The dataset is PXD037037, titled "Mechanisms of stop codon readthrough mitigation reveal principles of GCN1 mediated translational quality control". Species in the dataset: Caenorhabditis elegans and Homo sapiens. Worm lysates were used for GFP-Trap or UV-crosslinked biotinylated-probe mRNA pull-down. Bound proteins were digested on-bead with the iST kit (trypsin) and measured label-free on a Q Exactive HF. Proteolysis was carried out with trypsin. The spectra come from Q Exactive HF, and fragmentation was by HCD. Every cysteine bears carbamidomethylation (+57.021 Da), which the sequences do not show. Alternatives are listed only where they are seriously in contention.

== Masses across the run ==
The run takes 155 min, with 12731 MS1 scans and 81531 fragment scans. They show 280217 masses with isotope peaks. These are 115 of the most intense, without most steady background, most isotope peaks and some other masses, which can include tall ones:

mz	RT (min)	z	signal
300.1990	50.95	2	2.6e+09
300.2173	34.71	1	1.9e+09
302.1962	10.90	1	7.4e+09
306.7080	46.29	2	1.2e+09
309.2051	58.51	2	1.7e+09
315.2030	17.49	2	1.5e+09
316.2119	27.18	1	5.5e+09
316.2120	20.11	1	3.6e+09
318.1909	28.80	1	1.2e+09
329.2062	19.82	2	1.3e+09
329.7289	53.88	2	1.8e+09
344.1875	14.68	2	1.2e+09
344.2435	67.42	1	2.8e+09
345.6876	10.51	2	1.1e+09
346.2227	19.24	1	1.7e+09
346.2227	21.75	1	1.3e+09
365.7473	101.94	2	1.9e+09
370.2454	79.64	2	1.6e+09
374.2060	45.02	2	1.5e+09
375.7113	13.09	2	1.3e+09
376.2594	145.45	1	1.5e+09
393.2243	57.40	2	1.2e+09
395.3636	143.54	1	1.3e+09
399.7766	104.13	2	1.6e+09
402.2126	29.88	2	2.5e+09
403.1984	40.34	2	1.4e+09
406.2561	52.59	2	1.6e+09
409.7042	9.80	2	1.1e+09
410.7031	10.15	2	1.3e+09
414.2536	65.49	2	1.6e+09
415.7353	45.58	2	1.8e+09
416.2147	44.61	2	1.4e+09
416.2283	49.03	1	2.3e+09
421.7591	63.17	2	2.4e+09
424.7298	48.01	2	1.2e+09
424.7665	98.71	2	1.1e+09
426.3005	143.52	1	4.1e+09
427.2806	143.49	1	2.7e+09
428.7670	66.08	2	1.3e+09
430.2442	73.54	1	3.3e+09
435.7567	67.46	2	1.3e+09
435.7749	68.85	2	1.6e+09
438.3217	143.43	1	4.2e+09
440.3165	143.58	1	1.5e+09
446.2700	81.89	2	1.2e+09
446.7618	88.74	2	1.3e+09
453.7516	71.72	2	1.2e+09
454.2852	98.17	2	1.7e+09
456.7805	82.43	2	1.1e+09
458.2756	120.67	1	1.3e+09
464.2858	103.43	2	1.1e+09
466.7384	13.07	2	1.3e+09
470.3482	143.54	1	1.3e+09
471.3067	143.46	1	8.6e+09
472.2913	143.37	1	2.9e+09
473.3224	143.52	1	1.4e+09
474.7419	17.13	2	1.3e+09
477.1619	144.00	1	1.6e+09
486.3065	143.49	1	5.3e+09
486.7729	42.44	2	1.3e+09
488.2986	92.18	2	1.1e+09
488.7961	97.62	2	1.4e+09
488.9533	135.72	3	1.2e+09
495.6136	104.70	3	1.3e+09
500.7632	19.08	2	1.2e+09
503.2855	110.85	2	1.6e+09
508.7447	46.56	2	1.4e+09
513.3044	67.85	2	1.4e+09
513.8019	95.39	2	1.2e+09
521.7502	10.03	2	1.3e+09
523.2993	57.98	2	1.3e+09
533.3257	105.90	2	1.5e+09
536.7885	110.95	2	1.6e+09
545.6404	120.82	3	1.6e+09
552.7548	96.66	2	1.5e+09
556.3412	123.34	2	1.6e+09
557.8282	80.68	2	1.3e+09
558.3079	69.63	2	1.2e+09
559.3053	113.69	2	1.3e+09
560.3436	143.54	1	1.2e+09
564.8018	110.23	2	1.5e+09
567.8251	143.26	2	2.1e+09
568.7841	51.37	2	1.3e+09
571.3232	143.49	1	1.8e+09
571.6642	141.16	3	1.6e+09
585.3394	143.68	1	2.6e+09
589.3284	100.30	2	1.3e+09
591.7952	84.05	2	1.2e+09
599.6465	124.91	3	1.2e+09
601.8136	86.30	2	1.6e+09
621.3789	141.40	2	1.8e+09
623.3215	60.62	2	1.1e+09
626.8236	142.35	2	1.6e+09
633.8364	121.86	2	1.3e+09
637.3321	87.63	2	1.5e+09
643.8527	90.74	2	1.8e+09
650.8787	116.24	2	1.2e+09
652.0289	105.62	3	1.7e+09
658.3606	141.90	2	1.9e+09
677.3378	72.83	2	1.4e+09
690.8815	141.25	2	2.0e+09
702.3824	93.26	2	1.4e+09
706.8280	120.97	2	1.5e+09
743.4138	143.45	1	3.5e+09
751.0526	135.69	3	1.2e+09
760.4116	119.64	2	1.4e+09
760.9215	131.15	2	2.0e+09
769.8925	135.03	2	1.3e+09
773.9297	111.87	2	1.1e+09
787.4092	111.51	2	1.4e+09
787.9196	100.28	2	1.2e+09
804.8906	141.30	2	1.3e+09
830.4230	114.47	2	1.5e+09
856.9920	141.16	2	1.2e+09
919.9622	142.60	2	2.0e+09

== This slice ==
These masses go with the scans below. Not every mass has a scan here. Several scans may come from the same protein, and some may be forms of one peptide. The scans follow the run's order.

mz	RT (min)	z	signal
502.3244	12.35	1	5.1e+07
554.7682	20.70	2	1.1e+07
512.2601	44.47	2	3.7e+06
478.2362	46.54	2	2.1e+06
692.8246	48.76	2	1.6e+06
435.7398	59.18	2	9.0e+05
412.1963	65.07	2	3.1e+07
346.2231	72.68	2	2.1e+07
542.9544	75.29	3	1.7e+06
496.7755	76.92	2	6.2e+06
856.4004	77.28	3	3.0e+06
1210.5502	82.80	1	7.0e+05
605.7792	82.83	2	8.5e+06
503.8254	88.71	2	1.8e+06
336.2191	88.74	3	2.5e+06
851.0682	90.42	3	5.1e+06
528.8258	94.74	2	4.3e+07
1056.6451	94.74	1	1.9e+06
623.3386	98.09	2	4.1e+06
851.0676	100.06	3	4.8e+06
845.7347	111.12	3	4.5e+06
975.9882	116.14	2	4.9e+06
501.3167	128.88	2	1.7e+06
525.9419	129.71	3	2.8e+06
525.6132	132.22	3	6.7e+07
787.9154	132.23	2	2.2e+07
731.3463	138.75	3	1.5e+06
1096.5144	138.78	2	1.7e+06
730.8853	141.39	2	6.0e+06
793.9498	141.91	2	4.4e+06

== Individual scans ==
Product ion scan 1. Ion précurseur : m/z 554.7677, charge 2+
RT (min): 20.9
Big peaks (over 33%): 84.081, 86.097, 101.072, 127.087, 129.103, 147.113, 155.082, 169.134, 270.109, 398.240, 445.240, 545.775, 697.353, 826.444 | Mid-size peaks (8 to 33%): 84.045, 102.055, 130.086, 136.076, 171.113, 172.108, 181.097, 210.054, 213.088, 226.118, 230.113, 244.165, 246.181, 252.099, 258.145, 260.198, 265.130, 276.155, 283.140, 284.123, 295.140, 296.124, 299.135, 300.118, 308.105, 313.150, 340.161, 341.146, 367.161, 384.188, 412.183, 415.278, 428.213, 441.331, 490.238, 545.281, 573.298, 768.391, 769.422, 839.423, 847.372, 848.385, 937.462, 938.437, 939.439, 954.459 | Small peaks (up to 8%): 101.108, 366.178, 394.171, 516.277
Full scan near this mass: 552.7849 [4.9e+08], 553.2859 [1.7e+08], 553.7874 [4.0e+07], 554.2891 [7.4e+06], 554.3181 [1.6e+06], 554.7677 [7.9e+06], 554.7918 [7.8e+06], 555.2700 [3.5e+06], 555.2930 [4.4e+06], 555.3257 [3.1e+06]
Fragment annotation: 697.35: y7 | 398.24: y4 | 127.09: a2 | 147.11: y1 | 270.11: b3 | 155.08: b2 | 129.10: y1-H2O | 84.08: imm K-NH3 | 130.09: y1-NH3 | 768.39: y8 | 102.06: imm E | 313.15: a4 | 341.15: b4 | 84.05: imm E-H2O | 954.46: y10 | 244.17: y2 | 284.12: int(PDA) | 384.19: a5 | 839.42: y9 | 300.12: int(P[Oxidation]GE) | 412.18: b5 | 252.10: b3-H2O | 394.17: b5-H2O | 101.11: imm K
Possible peptides:
1) GPDAAP[Oxidation]GEPGPK 0.70
Source protein: Nematode cuticle collagen N-terminal domain-containing protein (dpy-4, O62432), if the peptide is right

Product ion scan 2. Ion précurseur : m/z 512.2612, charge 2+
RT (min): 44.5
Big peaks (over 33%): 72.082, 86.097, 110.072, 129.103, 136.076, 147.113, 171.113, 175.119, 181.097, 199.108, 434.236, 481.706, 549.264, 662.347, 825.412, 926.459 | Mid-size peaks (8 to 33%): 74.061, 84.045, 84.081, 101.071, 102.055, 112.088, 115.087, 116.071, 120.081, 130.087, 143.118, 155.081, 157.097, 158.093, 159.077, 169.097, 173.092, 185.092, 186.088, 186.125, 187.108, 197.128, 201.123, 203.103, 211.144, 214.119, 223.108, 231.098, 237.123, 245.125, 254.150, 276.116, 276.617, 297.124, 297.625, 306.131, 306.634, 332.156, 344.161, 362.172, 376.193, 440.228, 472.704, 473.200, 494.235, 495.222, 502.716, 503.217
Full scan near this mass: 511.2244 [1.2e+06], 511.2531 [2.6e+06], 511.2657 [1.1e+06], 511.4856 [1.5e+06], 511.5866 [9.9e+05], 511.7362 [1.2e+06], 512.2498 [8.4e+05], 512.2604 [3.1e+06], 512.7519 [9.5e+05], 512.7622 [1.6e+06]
Fragment annotation: 136.08: imm Y | 175.12: y1 | 171.11: a2 | 86.10: imm L/I | 825.41: y7 | 199.11: b2 | 434.24: y4 | 926.46: y8 | 662.35: y6 | 549.26: y5 | 181.10: b2-H2O | 158.09: y1-NH3 | 203.10: int(TT) | 112.09: imm R-NH3 | 74.06: imm T | 362.17: b3 | 344.16: b3-H2O | 185.09: int(TT-H2O) | 159.08: int(TG)
Possible peptides:
1) PTYLDTTGR 0.99
Source protein: Dolichyl-diphosphooligosaccharide--protein glycosyltransferase subunit 1 (ribo-1, Q9GZH4)

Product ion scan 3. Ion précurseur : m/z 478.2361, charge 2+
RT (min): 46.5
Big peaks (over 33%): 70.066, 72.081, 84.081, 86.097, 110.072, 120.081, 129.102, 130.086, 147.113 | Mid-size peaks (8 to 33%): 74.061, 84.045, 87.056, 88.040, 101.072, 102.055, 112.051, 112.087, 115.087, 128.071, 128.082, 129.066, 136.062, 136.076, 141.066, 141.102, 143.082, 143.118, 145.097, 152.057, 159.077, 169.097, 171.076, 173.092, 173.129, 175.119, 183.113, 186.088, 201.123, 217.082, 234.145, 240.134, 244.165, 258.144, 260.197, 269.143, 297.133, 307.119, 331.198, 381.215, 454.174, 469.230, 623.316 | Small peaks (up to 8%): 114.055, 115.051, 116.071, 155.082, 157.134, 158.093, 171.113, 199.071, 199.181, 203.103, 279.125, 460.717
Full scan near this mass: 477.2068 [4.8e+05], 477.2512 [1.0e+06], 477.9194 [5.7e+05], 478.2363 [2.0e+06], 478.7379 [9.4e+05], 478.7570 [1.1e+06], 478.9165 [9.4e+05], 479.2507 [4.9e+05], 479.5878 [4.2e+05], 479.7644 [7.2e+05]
Fragment annotation: 129.10: y1-H2O | 147.11: y1 | 120.08: imm F | 84.08: imm K-NH3 | 130.09: y1-NH3 | 84.05: imm Q-NH3 | 101.07: a1 | 234.15: y2 | 469.23: prec-H2O 2+ | 623.32: y6 | 381.22: y3 | 186.09: b2 | 158.09: a2
Possible peptides:
1) QGFGGQFSK 0.80
Source protein: PUM-HD domain-containing protein (puf-3, Q9U2G4), if the peptide is right

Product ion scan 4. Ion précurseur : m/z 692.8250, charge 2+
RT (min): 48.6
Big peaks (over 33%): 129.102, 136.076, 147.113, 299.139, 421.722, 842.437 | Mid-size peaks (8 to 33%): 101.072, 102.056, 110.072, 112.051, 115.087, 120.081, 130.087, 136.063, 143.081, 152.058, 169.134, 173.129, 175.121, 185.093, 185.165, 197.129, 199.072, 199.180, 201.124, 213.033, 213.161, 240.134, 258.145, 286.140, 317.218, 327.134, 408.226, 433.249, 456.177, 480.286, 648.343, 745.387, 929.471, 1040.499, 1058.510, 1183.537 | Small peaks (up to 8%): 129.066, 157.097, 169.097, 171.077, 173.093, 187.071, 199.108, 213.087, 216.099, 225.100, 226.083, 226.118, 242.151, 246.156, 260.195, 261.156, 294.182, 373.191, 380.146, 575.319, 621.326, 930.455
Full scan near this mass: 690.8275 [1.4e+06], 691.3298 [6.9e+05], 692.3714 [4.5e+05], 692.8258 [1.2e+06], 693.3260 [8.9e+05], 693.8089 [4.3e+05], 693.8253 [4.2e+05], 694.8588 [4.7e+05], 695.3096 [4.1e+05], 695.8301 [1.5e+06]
Fragment annotation: 136.08: imm Y | 299.14: a2 | 842.44: y8 | 421.72: y8 2+ | 1058.51: y10 | 327.13: b2 | 929.47: y9 | 745.39: y7 | 175.12: y1 | 456.18: b3 | 102.06: imm E | 185.09: int(SP) | 1040.50: y10-H2O | 246.16: y2 | 373.19: y7 2+ | 199.11: int(PT) | 380.15: int(YES) | 173.09: int(TA) | 157.10: int(SP-CO)
Possible peptides:
1) YYESPPTATEAR 0.99
Source protein: PUM-HD domain-containing protein (puf-3, Q9U2G4)

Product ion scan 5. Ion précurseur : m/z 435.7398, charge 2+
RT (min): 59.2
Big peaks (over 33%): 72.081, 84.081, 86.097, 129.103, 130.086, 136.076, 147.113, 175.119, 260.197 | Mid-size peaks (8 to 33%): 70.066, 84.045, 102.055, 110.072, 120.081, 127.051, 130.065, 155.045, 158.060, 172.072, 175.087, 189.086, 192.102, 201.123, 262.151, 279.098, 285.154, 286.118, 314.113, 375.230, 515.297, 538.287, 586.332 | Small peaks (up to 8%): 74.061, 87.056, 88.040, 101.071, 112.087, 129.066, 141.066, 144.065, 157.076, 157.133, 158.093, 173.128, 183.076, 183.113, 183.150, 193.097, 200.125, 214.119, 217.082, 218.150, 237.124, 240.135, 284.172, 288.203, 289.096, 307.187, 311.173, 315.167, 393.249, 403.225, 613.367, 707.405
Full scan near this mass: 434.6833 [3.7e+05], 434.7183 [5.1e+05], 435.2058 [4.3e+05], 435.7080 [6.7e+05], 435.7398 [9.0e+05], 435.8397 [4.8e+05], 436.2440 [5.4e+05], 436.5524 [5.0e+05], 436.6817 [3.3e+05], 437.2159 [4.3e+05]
Fragment annotation: 86.10: imm L/I | 175.12: y1 | 72.08: imm V | 70.07: imm P | 84.05: imm E-H2O | 102.06: a1 | 183.08: b2-H2O | 403.23: y3 | 112.09: imm R-NH3 | 307.19: y5 2+ | 158.09: y1-NH3 | 613.37: y5
Possible peptides:
1) [Acetyl]-SAGPIVER 0.20
2) YDAKVFK 0.10
Source protein: Splicing factor 3B subunit 4 (sap-49, Q09442), if the peptide is right

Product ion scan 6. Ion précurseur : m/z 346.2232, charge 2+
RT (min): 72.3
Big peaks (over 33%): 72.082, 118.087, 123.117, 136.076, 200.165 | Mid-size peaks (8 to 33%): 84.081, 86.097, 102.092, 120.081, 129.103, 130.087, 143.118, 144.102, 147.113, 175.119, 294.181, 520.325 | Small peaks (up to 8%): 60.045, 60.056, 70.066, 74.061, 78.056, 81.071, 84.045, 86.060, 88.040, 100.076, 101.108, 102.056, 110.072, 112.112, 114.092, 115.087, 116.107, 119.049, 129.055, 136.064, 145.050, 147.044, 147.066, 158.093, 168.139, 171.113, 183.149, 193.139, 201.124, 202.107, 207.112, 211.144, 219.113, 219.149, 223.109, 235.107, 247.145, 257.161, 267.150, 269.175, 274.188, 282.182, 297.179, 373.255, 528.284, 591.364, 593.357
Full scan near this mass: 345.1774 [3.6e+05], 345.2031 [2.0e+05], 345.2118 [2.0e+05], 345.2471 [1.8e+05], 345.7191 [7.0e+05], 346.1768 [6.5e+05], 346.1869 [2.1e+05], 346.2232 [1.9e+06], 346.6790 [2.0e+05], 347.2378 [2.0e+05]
Fragment annotation: none
Possible peptides: unknown

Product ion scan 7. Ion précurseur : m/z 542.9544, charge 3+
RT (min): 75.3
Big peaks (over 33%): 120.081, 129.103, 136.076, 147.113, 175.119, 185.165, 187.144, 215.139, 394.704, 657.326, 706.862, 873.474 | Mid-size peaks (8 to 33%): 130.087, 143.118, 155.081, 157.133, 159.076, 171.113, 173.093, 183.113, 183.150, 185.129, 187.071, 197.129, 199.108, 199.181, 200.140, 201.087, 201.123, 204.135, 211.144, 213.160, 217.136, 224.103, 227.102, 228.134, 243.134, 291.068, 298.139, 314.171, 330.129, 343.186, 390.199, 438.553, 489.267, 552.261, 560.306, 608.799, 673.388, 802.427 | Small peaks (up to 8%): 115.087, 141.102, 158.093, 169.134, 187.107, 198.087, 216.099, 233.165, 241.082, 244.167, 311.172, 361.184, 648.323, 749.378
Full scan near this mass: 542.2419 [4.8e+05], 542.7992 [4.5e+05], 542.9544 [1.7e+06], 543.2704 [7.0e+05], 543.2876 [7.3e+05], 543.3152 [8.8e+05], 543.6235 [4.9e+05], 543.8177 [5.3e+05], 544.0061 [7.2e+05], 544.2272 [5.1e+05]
Fragment annotation: 657.33: y12 2+ | 187.14: a2 | 215.14: b2 | 175.12: y1 | 394.70: y7 2+ | 706.86: y13 2+ | 552.26: y10 2+ | 608.80: y11 2+ | 197.13: b2-H2O | 438.55: y12 3+ | 314.17: int(LAE) | 158.09: y1-NH3 | 648.32: y12-H2O 2+ | 361.18: y3
Possible peptides:
1) TIVPLAEDARAEGER 0.99
Source protein: Zinc finger protein lin-13 (lin-13, Q11107)

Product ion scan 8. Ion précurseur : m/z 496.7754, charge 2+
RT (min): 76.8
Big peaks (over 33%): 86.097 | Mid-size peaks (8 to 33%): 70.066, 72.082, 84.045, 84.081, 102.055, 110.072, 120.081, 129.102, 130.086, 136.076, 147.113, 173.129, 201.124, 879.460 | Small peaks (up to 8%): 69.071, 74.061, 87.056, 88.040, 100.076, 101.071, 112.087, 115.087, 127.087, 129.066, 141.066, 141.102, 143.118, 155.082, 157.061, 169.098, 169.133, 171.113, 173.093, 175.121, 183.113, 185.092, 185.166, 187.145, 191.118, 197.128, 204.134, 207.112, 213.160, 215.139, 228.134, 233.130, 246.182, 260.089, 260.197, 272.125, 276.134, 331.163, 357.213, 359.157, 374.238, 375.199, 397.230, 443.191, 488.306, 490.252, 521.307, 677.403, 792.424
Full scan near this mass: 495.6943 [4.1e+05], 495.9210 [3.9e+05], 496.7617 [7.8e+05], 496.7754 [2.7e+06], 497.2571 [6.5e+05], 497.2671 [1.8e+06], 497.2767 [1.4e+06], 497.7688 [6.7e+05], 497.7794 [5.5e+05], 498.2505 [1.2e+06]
Fragment annotation: 86.10: imm L/I | 72.08: imm V | 147.11: y1 | 120.08: imm F | 129.10: y1-H2O | 84.08: imm K-NH3 | 84.05: imm Q-NH3 | 130.09: y1-NH3 | 201.12: b2 | 173.13: a2 | 879.46: y8 | 246.18: y2 | 521.31: y4 | 101.07: imm Q | 276.13: int(FQ) | 792.42: y7 | 183.11: b2-H2O | 677.40: y6 | 359.16: int(SDGV) | 374.24: y3 | 228.13: int(QV) | 88.04: imm D | 272.13: int(DGV) | 260.09: int(SDG) | 357.21: y3-NH3
Possible peptides:
1) ISDGVFQVK 0.98
Source protein: SRF-dependent transcription regulation-associated protein (C03H5.3, O16657)

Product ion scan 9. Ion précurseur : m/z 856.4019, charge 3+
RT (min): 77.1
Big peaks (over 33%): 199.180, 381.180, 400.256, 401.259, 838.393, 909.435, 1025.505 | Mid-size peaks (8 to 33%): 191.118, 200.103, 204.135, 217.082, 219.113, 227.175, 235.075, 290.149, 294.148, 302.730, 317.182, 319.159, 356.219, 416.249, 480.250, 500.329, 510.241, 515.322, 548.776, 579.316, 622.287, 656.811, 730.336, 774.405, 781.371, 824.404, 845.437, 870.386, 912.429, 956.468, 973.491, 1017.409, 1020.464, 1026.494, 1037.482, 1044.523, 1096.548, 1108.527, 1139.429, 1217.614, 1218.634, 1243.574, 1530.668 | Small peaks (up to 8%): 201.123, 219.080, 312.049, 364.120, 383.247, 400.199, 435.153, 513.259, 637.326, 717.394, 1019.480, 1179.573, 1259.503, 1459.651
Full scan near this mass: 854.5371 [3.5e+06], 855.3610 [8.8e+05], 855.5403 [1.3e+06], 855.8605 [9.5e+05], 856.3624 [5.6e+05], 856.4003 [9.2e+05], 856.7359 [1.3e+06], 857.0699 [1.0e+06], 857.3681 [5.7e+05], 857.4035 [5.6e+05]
Fragment annotation: 838.39: y8 | 381.18: y3 | 909.44: y9 | 199.18: a2 | 845.44: y9-CH4SO | 1108.53: y11 | 480.25: y4 | 227.18: b2 | 317.18: y3-CH4SO | 579.32: y5 | 730.34: b14 2+ | 1243.57: b12 | 1037.48: y10 | 416.25: y4-CH4SO | 1044.52: y11-CH4SO | 622.29: b12 2+ | 294.15: y2 | 510.24: y10-H2O 2+ | 973.49: y10-CH4SO | 1020.46: y10-NH3 | 656.81: b13-H2O 2+ | 781.37: y7 | 1530.67: b15 | 1459.65: b14 | 1019.48: y10-H2O | 637.33: b6
Possible peptides:
1) LISGEHMGALAM[Dioxidation]SEAQAGSDVVSM[Oxidation]K 0.65
2) LISGEHM[Dioxidation]GALAMSEAQAGSDVVSM[Oxidation]K 0.25
Source protein: Isovaleryl-CoA dehydrogenase, mitochondrial (ivd-1, G5EEH6)

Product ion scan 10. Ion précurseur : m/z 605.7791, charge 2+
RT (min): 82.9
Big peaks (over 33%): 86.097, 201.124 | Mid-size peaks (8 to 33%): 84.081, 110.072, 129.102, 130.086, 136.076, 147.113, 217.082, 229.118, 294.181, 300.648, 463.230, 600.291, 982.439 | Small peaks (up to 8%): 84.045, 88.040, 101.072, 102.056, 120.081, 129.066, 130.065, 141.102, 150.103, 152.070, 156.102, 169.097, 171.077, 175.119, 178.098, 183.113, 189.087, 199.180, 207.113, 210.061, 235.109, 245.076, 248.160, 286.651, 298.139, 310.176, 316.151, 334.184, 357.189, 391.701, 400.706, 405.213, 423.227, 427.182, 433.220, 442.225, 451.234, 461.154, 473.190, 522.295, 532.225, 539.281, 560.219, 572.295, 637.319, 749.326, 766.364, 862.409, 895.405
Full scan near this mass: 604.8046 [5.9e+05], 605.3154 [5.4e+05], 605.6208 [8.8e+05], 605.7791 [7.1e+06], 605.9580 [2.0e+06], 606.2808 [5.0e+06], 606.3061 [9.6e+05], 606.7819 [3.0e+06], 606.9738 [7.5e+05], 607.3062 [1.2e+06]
Fragment annotation: 201.12: a2 | 86.10: imm L/I | 229.12: b2 | 982.44: y8 | 147.11: y1 | 294.18: y2 | 129.10: y1-H2O | 130.09: y1-NH3 | 217.08: int(SE) | 84.08: imm K-NH3 | 766.36: y6 | 423.23: y3 | 405.21: y3-H2O | 189.09: int(SE-CO) | 522.30: y4 | 84.05: imm E-H2O | 461.15: int(SEED) | 120.08: imm F | 895.41: y7 | 637.32: y5 | 102.06: imm E | 298.14: b3-H2O | 245.08: int(ED) | 427.18: b4-H2O | 473.19: int(EEDV) | 88.04: a1 | 316.15: b3
Possible peptides:
1) DLSEEDVEFK 0.99
Source protein: Translation machinery-associated protein 7 homolog (F49C12.11, Q20588)

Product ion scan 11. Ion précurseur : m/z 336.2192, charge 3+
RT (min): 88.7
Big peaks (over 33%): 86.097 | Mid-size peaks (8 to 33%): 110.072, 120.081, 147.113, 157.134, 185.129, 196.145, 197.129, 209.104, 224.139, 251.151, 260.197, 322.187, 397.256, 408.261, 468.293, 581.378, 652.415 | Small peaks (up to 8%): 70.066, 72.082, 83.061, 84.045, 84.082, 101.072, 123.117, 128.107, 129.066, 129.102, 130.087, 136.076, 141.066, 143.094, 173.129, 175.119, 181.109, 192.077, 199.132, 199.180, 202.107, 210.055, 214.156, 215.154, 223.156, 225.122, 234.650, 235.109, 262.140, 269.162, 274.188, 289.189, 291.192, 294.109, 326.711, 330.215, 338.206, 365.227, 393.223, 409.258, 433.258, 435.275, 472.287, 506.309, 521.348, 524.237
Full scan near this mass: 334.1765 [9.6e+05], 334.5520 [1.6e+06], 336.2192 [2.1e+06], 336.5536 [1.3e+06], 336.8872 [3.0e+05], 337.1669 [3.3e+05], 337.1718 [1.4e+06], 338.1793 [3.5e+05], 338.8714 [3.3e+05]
Fragment annotation: 86.10: imm L/I | 157.13: int(LA-CO) | 322.19: int(LAH) | 468.29: y4 | 209.10: int(AH) | 110.07: imm H | 408.26: b4-H2O | 251.15: int(HL) | 185.13: int(LA) | 147.11: y1 | 397.26: y3 | 581.38: y5 | 224.14: b2-H2O | 652.42: y6 | 260.20: y2 | 84.05: imm Q-NH3 | 129.10: y1-H2O | 84.08: imm K-NH3 | 130.09: y1-NH3 | 214.16: a2 | 223.16: int(HL-CO) | 291.19: y5 2+ | 199.13: y3 2+ | 101.07: a1 | 393.22: int(ALAH) | 326.71: y6 2+ | 338.21: b3-NH3 | 234.65: y4 2+ | 365.23: b7-H2O 2+ | 330.22: prec-H2O 3+ | 225.12: b2-NH3 | 435.28: int(LAHL) | 521.35: b5-H2O | 181.11: int(AH-CO)
Possible peptides:
1) QLLALAHLK 0.99
Source protein: beta-N-acetylhexosaminidase (hex-2, G5EFL1)

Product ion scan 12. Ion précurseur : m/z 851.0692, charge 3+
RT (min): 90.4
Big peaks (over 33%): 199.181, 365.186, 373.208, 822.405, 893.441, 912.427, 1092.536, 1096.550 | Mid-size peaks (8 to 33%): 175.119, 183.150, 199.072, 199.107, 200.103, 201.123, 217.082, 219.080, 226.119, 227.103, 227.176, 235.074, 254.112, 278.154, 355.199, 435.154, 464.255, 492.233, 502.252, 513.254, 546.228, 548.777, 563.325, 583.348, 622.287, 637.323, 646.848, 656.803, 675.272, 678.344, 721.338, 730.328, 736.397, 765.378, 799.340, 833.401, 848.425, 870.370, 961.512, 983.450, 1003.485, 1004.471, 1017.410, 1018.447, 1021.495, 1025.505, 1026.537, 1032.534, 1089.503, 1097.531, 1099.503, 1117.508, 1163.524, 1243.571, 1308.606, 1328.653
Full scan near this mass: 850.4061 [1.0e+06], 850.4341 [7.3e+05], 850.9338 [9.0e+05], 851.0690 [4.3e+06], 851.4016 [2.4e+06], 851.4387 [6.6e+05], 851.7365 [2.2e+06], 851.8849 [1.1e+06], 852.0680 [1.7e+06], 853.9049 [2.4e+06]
Fragment annotation: 822.41: y8 | 893.44: y9 | 199.18: a2 | 365.19: y3 | 1092.54: y11 | 1096.55: b11 | 912.43: b9 | 1025.51: b10 | 464.26: y4 | 1004.47: y10-NH3 | 1021.50: y10 | 227.18: b2 | 563.33: y5 | 502.25: y10-H2O 2+ | 1308.61: y13 | 548.78: b11 2+ | 765.38: y7 | 200.10: int(AQ) | 848.43: b9-CH4SO | 513.25: b10 2+ | 678.34: y6 | 217.08: int(SE) | 622.29: b12 2+ | 278.15: y2 | 235.07: int(M[Oxidation]S) | 637.32: b6 | 201.12: int(IS) | 1243.57: b12 | 656.80: b13-H2O 2+ | 219.08: int(AM[Oxidation]) | 435.15: int(AM[Oxidation]SE) | 199.07: int(SE-H2O) | 1003.49: y10-H2O | 721.34: b14-H2O 2+ | 961.51: b10-CH4SO | 730.33: b14 2+
Possible peptides:
1) LISGEHM[Oxidation]GALAM[Oxidation]SEAQAGSDVVSMK 0.99
Source protein: Isovaleryl-CoA dehydrogenase, mitochondrial (ivd-1, G5EEH6)

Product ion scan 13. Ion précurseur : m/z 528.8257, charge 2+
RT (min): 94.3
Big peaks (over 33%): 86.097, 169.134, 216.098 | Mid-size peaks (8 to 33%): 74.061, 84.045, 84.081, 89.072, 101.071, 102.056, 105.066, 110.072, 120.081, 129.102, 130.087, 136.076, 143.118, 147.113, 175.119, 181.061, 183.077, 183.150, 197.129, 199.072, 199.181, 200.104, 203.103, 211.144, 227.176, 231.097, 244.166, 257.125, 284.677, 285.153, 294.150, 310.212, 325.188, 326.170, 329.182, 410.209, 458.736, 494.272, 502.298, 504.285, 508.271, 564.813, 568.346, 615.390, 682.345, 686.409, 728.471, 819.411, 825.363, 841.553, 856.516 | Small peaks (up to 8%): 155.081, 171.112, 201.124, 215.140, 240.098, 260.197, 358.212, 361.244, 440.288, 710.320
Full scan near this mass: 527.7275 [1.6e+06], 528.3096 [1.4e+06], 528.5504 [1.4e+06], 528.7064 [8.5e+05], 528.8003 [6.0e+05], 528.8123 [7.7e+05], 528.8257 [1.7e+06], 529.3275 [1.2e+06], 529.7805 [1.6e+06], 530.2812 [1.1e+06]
Fragment annotation: 86.10: imm L/I | 216.10: b2 | 147.11: y1 | 129.10: y1-H2O | 84.05: imm Q-NH3 | 84.08: imm K-NH3 | 130.09: y1-NH3 | 615.39: y6 | 728.47: y7 | 329.18: b3 | 502.30: y5 | 101.07: imm Q | 841.55: y8 | 199.07: b2-NH3 | 201.12: y2-NH3
Possible peptides:
1) SQIILGNLAK 0.99
Source protein: Dolichyl-diphosphooligosaccharide--protein glycosyltransferase subunit 1 (ribo-1, Q9GZH4)

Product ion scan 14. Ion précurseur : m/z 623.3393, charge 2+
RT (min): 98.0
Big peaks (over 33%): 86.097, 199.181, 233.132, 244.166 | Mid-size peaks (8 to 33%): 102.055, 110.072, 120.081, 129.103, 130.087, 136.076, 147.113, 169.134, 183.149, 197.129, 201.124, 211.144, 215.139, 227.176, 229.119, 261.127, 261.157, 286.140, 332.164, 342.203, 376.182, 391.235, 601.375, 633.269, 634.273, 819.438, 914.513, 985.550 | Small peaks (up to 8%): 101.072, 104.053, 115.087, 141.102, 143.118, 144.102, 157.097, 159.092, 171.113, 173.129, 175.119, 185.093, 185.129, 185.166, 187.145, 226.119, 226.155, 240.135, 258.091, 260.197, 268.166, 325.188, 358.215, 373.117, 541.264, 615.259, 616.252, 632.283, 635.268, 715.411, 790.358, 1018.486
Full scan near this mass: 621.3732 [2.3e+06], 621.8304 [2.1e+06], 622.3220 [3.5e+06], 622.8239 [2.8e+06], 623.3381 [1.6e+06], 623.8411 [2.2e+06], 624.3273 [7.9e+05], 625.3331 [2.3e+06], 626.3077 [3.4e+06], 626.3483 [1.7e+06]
Fragment annotation: 86.10: imm L/I | 233.13: a2 | 244.17: y2 | 129.10: y1-H2O | 261.13: b2 | 147.11: y1 | 120.08: imm F | 332.16: b3 | 391.24: y3 | 130.09: y1-NH3 | 985.55: y9 | 197.13: b2-CH4SO | 601.38: y5 | 183.15: int(PL-CO) | 211.14: int(PL) | 914.51: y8 | 268.17: b3-CH4SO | 101.07: imm Q | 325.19: int(NPL) | 226.16: y2-H2O | 104.05: imm M | 358.22: y6 2+ | 715.41: y6 | 185.13: int(LA)
Possible peptides:
1) M[Oxidation]LAAQNPLFPK 0.99
Source protein: Splicing factor 3B subunit 4 (sap-49, Q09442)

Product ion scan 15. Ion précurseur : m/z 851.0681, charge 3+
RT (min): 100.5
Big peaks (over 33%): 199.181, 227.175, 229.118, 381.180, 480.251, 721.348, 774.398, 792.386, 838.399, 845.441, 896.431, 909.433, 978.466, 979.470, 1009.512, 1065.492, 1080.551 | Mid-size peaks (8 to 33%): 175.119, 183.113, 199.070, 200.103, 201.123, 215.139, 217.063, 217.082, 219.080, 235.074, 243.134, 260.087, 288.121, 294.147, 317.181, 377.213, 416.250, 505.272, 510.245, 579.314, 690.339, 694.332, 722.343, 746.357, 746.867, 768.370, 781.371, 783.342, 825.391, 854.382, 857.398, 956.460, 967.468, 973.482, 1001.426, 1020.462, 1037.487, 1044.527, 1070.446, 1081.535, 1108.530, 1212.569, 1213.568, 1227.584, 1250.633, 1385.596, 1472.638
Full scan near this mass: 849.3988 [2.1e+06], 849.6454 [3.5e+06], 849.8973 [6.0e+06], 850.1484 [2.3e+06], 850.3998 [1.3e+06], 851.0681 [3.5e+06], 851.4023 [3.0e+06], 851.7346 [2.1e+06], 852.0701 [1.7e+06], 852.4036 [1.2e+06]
Fragment annotation: 199.18: a2 | 838.40: y8 | 381.18: y3 | 909.43: y9 | 1080.55: b11 | 1009.51: b10 | 896.43: b9 | 774.40: y8-CH4SO | 845.44: y9-CH4SO | 227.18: b2 | 480.25: y4 | 1108.53: y11 | 1227.58: b12 | 317.18: y3-CH4SO | 294.15: y2 | 200.10: int(AQ) | 235.07: int(M[Oxidation]S) | 1037.49: y10 | 768.37: b7 | 260.09: int(GSD) | 1044.53: y11-CH4SO | 510.25: y10-H2O 2+ | 201.12: int(IS) | 579.31: y5 | 825.39: b8 | 1020.46: y10-NH3 | 217.08: int(SE) | 219.08: int(AM[Oxidation]) | 781.37: y7 | 416.25: y4-CH4SO | 857.40: b17 2+ | 183.11: int(IS-H2O) | 217.06: int(M[Oxidation]S-H2O) | 288.12: int(SEA) | 199.07: int(SE-H2O)
Possible peptides:
1) LISGEHMGALAM[Oxidation]SEAQAGSDVVSM[Oxidation]K 0.99
Source protein: Isovaleryl-CoA dehydrogenase, mitochondrial (ivd-1, G5EEH6)

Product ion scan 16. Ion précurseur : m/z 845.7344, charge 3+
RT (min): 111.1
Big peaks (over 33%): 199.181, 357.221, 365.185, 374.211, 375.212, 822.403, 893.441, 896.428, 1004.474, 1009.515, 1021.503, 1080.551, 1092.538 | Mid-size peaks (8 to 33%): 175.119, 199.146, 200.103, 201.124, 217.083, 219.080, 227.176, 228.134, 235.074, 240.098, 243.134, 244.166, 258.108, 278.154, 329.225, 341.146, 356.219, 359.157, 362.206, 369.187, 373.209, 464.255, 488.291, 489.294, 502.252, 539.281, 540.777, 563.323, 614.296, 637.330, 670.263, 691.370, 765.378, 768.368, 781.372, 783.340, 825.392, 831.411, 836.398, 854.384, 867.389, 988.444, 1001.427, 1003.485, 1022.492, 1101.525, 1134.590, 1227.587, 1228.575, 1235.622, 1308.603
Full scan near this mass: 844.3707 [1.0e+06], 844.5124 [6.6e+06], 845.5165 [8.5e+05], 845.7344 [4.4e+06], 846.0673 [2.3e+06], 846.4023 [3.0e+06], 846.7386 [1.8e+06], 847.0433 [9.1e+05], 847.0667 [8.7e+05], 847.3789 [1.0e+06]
Relative to scan 15, this peptide measures about 16.00 Da lighter. The peaks in common include scan 15's b2, b7, b8, b9, b10, b11 and b12. Shifted by that mass: scan 15's y2 to 278.15, y3 to 365.19, y4 to 464.26, y5 to 563.32, y7 to 765.38.
Fragment annotation: 893.44: y9 | 822.40: y8 | 1021.50: y10 | 199.18: a2 | 365.19: y3 | 1080.55: b11 | 896.43: b9 | 1004.47: y10-NH3 | 1092.54: y11 | 1009.52: b10 | 464.26: y4 | 227.18: b2 | 199.15: int(VV) | 1227.59: b12 | 563.32: y5 | 502.25: y10-H2O 2+ | 278.15: y2 | 765.38: y7 | 217.08: int(SE) | 201.12: int(IS) | 200.10: int(AQ) | 1003.49: y10-H2O | 235.07: int(M[Oxidation]S) | 1308.60: y13 | 637.33: b6 | 540.78: b11 2+ | 359.16: int(GSDV) | 219.08: int(AM[Oxidation]) | 825.39: b8 | 768.37: b7 | 614.30: b12 2+
Possible peptides:
1) LISGEHMGALAM[Oxidation]SEAQAGSDVVSMK 0.99
Source protein: Isovaleryl-CoA dehydrogenase, mitochondrial (ivd-1, G5EEH6)

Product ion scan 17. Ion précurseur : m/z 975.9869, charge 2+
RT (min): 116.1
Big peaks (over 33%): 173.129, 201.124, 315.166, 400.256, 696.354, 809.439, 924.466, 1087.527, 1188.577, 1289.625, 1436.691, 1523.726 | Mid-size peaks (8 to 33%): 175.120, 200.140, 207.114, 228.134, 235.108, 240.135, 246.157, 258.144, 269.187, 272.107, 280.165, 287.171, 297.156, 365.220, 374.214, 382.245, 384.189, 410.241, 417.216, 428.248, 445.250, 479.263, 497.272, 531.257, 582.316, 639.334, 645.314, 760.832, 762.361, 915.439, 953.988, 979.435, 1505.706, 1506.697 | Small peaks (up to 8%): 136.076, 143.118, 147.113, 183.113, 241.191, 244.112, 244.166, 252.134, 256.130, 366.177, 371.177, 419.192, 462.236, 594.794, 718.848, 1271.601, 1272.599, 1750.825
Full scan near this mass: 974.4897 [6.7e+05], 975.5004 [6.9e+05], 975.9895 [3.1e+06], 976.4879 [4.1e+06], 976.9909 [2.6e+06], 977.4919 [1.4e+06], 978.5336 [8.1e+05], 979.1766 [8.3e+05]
Fragment annotation: 1523.73: y14 | 1289.63: y12 | 315.17: b4 | 809.44: y8 | 1188.58: y11 | 924.47: y9 | 696.35: y7 | 1087.53: y10 | 1436.69: y13 | 173.13: a2 | 201.12: b2 | 400.26: a5 | 297.16: b4-H2O | 445.25: y4 | 175.12: y1 | 258.14: b3 | 639.33: y6 | 228.13: int(LGG) | 582.32: y5 | 246.16: y2 | 374.21: y3 | 287.17: a4 | 235.11: int(SF) | 1506.70: y14-H2O M+1 | 410.24: b5-H2O | 428.25: b5 | 240.14: b3-H2O | 762.36: y14 2+ | 1505.71: y14-H2O | 207.11: int(SF-CO) | 645.31: y12 2+ | 497.27: b6-H2O | 183.11: b2-H2O | 594.79: y11 2+ | 1272.60: y12-NH3 | 1271.60: y12-H2O | 718.85: y13 2+ | 136.08: imm Y
Possible peptides:
1) SLGGISFTTYDLGGHAQAR 0.99
Source protein: Small COPII coat GTPase SAR1 (sar-1, Q23445)

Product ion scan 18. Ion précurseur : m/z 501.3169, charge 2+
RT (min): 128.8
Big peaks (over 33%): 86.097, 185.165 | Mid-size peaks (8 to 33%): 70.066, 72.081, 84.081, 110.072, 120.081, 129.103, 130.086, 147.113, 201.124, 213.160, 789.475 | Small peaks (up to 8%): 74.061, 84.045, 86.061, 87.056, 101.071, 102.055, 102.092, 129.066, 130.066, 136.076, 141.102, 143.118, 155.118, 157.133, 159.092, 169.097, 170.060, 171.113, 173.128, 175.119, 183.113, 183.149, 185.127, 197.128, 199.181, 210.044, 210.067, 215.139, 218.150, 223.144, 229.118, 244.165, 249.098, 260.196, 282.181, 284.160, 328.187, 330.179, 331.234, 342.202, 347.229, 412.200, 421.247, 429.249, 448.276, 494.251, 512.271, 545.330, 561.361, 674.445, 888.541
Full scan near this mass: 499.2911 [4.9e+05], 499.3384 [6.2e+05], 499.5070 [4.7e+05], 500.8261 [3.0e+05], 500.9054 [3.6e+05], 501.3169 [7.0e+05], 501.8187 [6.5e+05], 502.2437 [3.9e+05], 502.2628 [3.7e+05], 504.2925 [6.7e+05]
Fragment annotation: 86.10: imm L/I | 185.17: a2 | 72.08: imm V | 147.11: y1 | 129.10: y1-H2O | 789.48: y7 | 84.08: imm K-NH3 | 130.09: y1-NH3 | 213.16: b2 | 201.12: int(SL) | 448.28: y4 | 347.23: y3 | 328.19: b3 | 229.12: int(DI) | 342.20: int(DIL) | 173.13: int(SL-CO) | 260.20: y2 | 561.36: y5 | 197.13: int(LT-H2O) | 215.14: int(LT) | 888.54: y8 | 674.45: y6 | 74.06: imm T | 183.11: int(SL-H2O)
Possible peptides:
1) IVDILTSLK 0.99
Source protein: DRBM domain-containing protein (dus-2, Q9XWJ9)

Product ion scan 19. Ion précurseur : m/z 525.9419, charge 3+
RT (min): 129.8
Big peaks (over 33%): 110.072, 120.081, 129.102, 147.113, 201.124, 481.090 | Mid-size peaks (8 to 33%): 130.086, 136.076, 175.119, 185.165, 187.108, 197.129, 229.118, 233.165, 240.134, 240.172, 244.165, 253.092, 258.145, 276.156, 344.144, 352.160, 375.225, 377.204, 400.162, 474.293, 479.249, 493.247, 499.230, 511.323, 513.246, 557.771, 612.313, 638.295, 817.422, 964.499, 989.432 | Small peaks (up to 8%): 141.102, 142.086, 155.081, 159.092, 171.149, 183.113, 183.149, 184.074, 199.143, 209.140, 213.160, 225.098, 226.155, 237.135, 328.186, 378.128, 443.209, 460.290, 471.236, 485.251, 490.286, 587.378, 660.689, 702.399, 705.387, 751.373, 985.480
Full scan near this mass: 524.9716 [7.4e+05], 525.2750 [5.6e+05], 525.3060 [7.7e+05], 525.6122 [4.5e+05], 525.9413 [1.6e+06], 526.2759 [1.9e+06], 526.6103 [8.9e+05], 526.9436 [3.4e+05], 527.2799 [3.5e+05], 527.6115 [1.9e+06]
Fragment annotation: 120.08: imm F | 147.11: y1 | 110.07: imm H | 129.10: y1-H2O | 201.12: int(DI-CO) | 258.15: y2-H2O | 130.09: y1-NH3 | 400.16: int(FDH) | 375.23: y3 | 276.16: y2 | 233.17: a2 | 253.09: int(DH) | 474.29: y4 | 989.43: b8 | 499.23: int(FDHV) | 352.16: int(DHV) | 229.12: int(DI) | 513.25: b4 | 344.14: int(N[Deamidated]DI) | 964.50: y8 | 612.31: b5 | 185.17: int(IV-CO) | 209.14: int(HV-CO) | 225.10: int(DH-CO) | 485.25: a4 | 213.16: int(IV) | 237.14: int(HV) | 171.15: int(VV-CO) | 702.40: y6 | 587.38: y5 | 199.14: int(VV) | 378.13: int(FN[Deamidated]D) | 328.19: int(DIV)
Possible peptides:
1) LFDHVFN[Deamidated]DIVVEK 0.98
Source protein: Dolichyl-diphosphooligosaccharide--protein glycosyltransferase subunit 1 (ribo-1, Q9GZH4)

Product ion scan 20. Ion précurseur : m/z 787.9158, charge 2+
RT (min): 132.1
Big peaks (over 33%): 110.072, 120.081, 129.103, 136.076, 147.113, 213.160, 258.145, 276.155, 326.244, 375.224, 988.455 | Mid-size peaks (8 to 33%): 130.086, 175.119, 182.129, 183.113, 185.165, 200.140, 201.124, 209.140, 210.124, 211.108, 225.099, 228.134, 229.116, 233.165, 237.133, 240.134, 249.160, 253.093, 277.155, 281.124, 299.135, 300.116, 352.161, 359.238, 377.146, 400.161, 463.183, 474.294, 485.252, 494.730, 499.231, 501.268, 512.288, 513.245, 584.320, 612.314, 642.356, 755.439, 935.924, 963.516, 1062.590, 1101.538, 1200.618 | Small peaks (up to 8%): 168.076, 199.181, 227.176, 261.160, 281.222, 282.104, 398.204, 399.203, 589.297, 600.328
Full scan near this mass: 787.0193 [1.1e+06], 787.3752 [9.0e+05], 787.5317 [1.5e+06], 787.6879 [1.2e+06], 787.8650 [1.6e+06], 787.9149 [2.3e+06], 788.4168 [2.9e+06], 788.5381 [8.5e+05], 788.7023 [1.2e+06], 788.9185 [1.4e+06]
Against scan 19, this peptide measures about 0.99 Da lighter. Recurring here: that scan's b4, b5, y1, y2, y3 and y4. Shifted by that mass: scan 19's b8 to 988.46, y8 to 963.52.
Fragment annotation: 120.08: imm F | 213.16: int(IV) | 147.11: y1 | 258.15: y2-H2O | 129.10: y1-H2O | 988.46: b8 | 276.16: y2 | 375.22: y3 | 110.07: imm H | 130.09: y1-NH3 | 612.31: b5 | 185.17: int(IV-CO) | 513.25: b4 | 1101.54: b9 | 485.25: a4 | 963.52: y8 | 253.09: int(DH) | 233.17: a2 | 494.73: b8 2+ | 584.32: a5 | 225.10: int(DH-CO) | 474.29: y4 | 352.16: int(DHV) | 377.15: int(FND) | 201.12: int(DI-CO) | 229.12: int(DI) | 400.16: int(FDH) | 1062.59: y9 | 209.14: int(HV-CO) | 237.13: int(HV) | 499.23: int(FDHV) | 600.33: y10 2+ | 261.16: b2
Possible peptides:
1) LFDHVFNDIVVEK 0.99
Source protein: Dolichyl-diphosphooligosaccharide--protein glycosyltransferase subunit 1 (ribo-1, Q9GZH4)

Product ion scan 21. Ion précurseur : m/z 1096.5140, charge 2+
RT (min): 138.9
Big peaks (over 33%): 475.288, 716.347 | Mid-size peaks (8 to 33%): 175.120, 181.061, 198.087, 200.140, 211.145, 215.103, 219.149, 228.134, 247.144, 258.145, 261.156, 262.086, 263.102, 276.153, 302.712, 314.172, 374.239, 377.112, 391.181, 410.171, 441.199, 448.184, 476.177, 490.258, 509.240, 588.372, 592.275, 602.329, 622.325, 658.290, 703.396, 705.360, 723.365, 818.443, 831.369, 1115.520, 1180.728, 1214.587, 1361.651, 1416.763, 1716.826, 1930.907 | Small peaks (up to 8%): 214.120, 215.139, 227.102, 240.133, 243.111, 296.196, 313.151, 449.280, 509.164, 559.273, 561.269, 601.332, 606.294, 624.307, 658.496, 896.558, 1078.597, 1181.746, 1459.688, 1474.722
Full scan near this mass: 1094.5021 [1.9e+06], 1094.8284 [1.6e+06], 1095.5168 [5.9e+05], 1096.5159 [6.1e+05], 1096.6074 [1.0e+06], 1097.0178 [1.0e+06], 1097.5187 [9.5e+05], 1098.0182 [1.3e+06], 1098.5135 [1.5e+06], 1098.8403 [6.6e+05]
Fragment annotation: 716.35: y6 | 377.11: b3 | 1115.52: y10 | 1361.65: b13 | 262.09: b2 | 831.37: b8 | 258.15: y2-H2O | 1214.59: y11 | 1716.83: y16 | 441.20: int(DPEV) | 198.09: b2-CH4SO | 490.26: y4 | 276.15: y2 | 391.18: y3 | 448.18: a4 | 476.18: b4 | 228.13: int(VGA) | 1930.91: y18 | 1474.72: y13
Possible peptides:
1) NM[Oxidation]DVGANIFVGNLDPEVDEK 0.99
Source protein: Splicing factor 3B subunit 4 (sap-49, Q09442)

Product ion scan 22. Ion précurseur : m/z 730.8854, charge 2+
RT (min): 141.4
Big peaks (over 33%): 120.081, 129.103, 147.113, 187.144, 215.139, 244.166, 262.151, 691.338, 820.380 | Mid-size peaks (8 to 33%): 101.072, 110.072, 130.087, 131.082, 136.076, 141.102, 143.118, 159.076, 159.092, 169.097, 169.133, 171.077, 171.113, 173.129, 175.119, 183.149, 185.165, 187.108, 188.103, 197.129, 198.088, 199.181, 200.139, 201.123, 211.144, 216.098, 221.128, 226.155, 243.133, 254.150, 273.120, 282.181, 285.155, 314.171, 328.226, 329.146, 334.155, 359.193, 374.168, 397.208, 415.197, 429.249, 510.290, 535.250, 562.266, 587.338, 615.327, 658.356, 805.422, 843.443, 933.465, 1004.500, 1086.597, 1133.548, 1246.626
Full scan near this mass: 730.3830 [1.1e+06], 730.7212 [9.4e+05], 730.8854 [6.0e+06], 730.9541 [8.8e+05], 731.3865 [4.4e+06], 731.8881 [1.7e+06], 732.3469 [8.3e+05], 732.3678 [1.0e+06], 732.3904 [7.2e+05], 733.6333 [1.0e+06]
Fragment annotation: 215.14: b2 | 187.14: a2 | 262.15: y2 | 691.34: y7 | 820.38: y8 | 1004.50: y10 | 933.47: y9 | 1133.55: y11 | 175.12: y1 | 1246.63: y12 | 314.17: int(LEA) | 535.25: y5 | 197.13: b2-H2O | 328.23: b3 | 510.29: b5-H2O
Possible peptides:
1) TLLEALEGVASDSR 0.99
Source protein: Zinc finger protein lin-13 (lin-13, Q11107)

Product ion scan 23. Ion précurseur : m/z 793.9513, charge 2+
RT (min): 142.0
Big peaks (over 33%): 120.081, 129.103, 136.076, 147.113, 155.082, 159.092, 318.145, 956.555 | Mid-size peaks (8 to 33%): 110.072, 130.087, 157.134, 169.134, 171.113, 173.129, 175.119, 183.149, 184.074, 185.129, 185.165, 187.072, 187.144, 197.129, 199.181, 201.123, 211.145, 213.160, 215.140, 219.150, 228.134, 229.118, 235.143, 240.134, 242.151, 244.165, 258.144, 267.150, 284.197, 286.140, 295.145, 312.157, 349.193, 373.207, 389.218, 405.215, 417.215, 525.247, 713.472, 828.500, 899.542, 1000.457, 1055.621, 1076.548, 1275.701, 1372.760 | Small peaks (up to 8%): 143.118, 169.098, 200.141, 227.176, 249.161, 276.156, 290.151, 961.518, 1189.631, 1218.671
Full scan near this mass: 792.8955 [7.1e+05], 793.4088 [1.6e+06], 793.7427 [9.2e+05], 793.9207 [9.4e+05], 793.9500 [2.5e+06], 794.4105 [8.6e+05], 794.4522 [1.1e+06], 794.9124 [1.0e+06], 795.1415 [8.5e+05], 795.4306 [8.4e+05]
Fragment annotation: 956.56: y9 | 136.08: imm Y | 318.15: int(PGY) | 1055.62: y10 | 175.12: y1 | 284.20: a3 | 197.13: b2-H2O | 187.14: a2 | 215.14: b2 | 1275.70: y12 | 713.47: y6 | 417.22: int(PGYV) | 828.50: y7 | 1372.76: y13 | 899.54: y8 | 228.13: int(VGA) | 1218.67: y11
Possible peptides:
1) LTPGYVGADLQALIR 0.99
Source protein: Protein mac-1 (mac-1, Q9NAG4)

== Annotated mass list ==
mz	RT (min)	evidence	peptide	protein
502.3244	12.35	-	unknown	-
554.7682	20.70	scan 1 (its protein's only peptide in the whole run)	GPDAAP[Oxidation]GEPGPK (uncertain)	dpy-4, if the peptide is right (rests on one peptide)
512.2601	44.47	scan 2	PTYLDTTGR	ribo-1
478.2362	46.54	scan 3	QGFGGQFSK (uncertain)	puf-3, if the peptide is right
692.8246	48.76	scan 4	YYESPPTATEAR	puf-3
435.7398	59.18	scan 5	[Acetyl]-SAGPIVER (only a guess)	sap-49, if the peptide is right
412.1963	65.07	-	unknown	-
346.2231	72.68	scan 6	unknown	-
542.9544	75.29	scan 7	TIVPLAEDARAEGER	lin-13
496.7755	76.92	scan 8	ISDGVFQVK	C03H5.3
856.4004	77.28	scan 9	LISGEHMGALAM[Dioxidation]SEAQAGSDVVSM[Oxidation]K (site uncertain)	ivd-1
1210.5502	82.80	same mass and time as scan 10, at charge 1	DLSEEDVEFK	F49C12.11
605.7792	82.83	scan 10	DLSEEDVEFK	F49C12.11
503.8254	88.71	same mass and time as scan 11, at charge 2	QLLALAHLK	hex-2
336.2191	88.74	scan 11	QLLALAHLK	hex-2
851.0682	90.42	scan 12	LISGEHM[Oxidation]GALAM[Oxidation]SEAQAGSDVVSMK	ivd-1
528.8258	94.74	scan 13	SQIILGNLAK	ribo-1
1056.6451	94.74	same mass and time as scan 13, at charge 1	SQIILGNLAK	ribo-1
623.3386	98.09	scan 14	M[Oxidation]LAAQNPLFPK	sap-49
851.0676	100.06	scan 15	LISGEHMGALAM[Oxidation]SEAQAGSDVVSM[Oxidation]K	ivd-1
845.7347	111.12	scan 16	LISGEHMGALAM[Oxidation]SEAQAGSDVVSMK	ivd-1
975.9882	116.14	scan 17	SLGGISFTTYDLGGHAQAR	sar-1
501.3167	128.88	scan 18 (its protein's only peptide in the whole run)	IVDILTSLK	dus-2 (rests on one peptide)
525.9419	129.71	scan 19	LFDHVFN[Deamidated]DIVVEK	ribo-1
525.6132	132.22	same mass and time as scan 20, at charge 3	LFDHVFNDIVVEK	ribo-1
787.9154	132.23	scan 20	LFDHVFNDIVVEK	ribo-1
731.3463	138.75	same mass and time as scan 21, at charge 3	NM[Oxidation]DVGANIFVGNLDPEVDEK	sap-49
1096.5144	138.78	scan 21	NM[Oxidation]DVGANIFVGNLDPEVDEK	sap-49
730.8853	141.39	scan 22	TLLEALEGVASDSR	lin-13
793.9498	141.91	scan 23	LTPGYVGADLQALIR	mac-1

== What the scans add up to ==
- Scans 2, 13, 19 and 20: 3 peptides of Dolichyl-diphosphooligosaccharide--protein glycosyltransferase subunit 1 (ribo-1, Q9GZH4). These scans cover residues 338-350, 381-389 and 458-467 of its 586 residues.
- Scans 7 and 22: 2 peptides of Zinc finger protein lin-13 (lin-13, Q11107). These scans cover residues 197-211 and 1403-1416 of its 2248 residues.
- Scans 14 and 21: 2 peptides of Splicing factor 3B subunit 4 (sap-49, Q09442). These scans cover residues 95-114 and 194-204 of its 388 residues. Scan 5 may belong here too.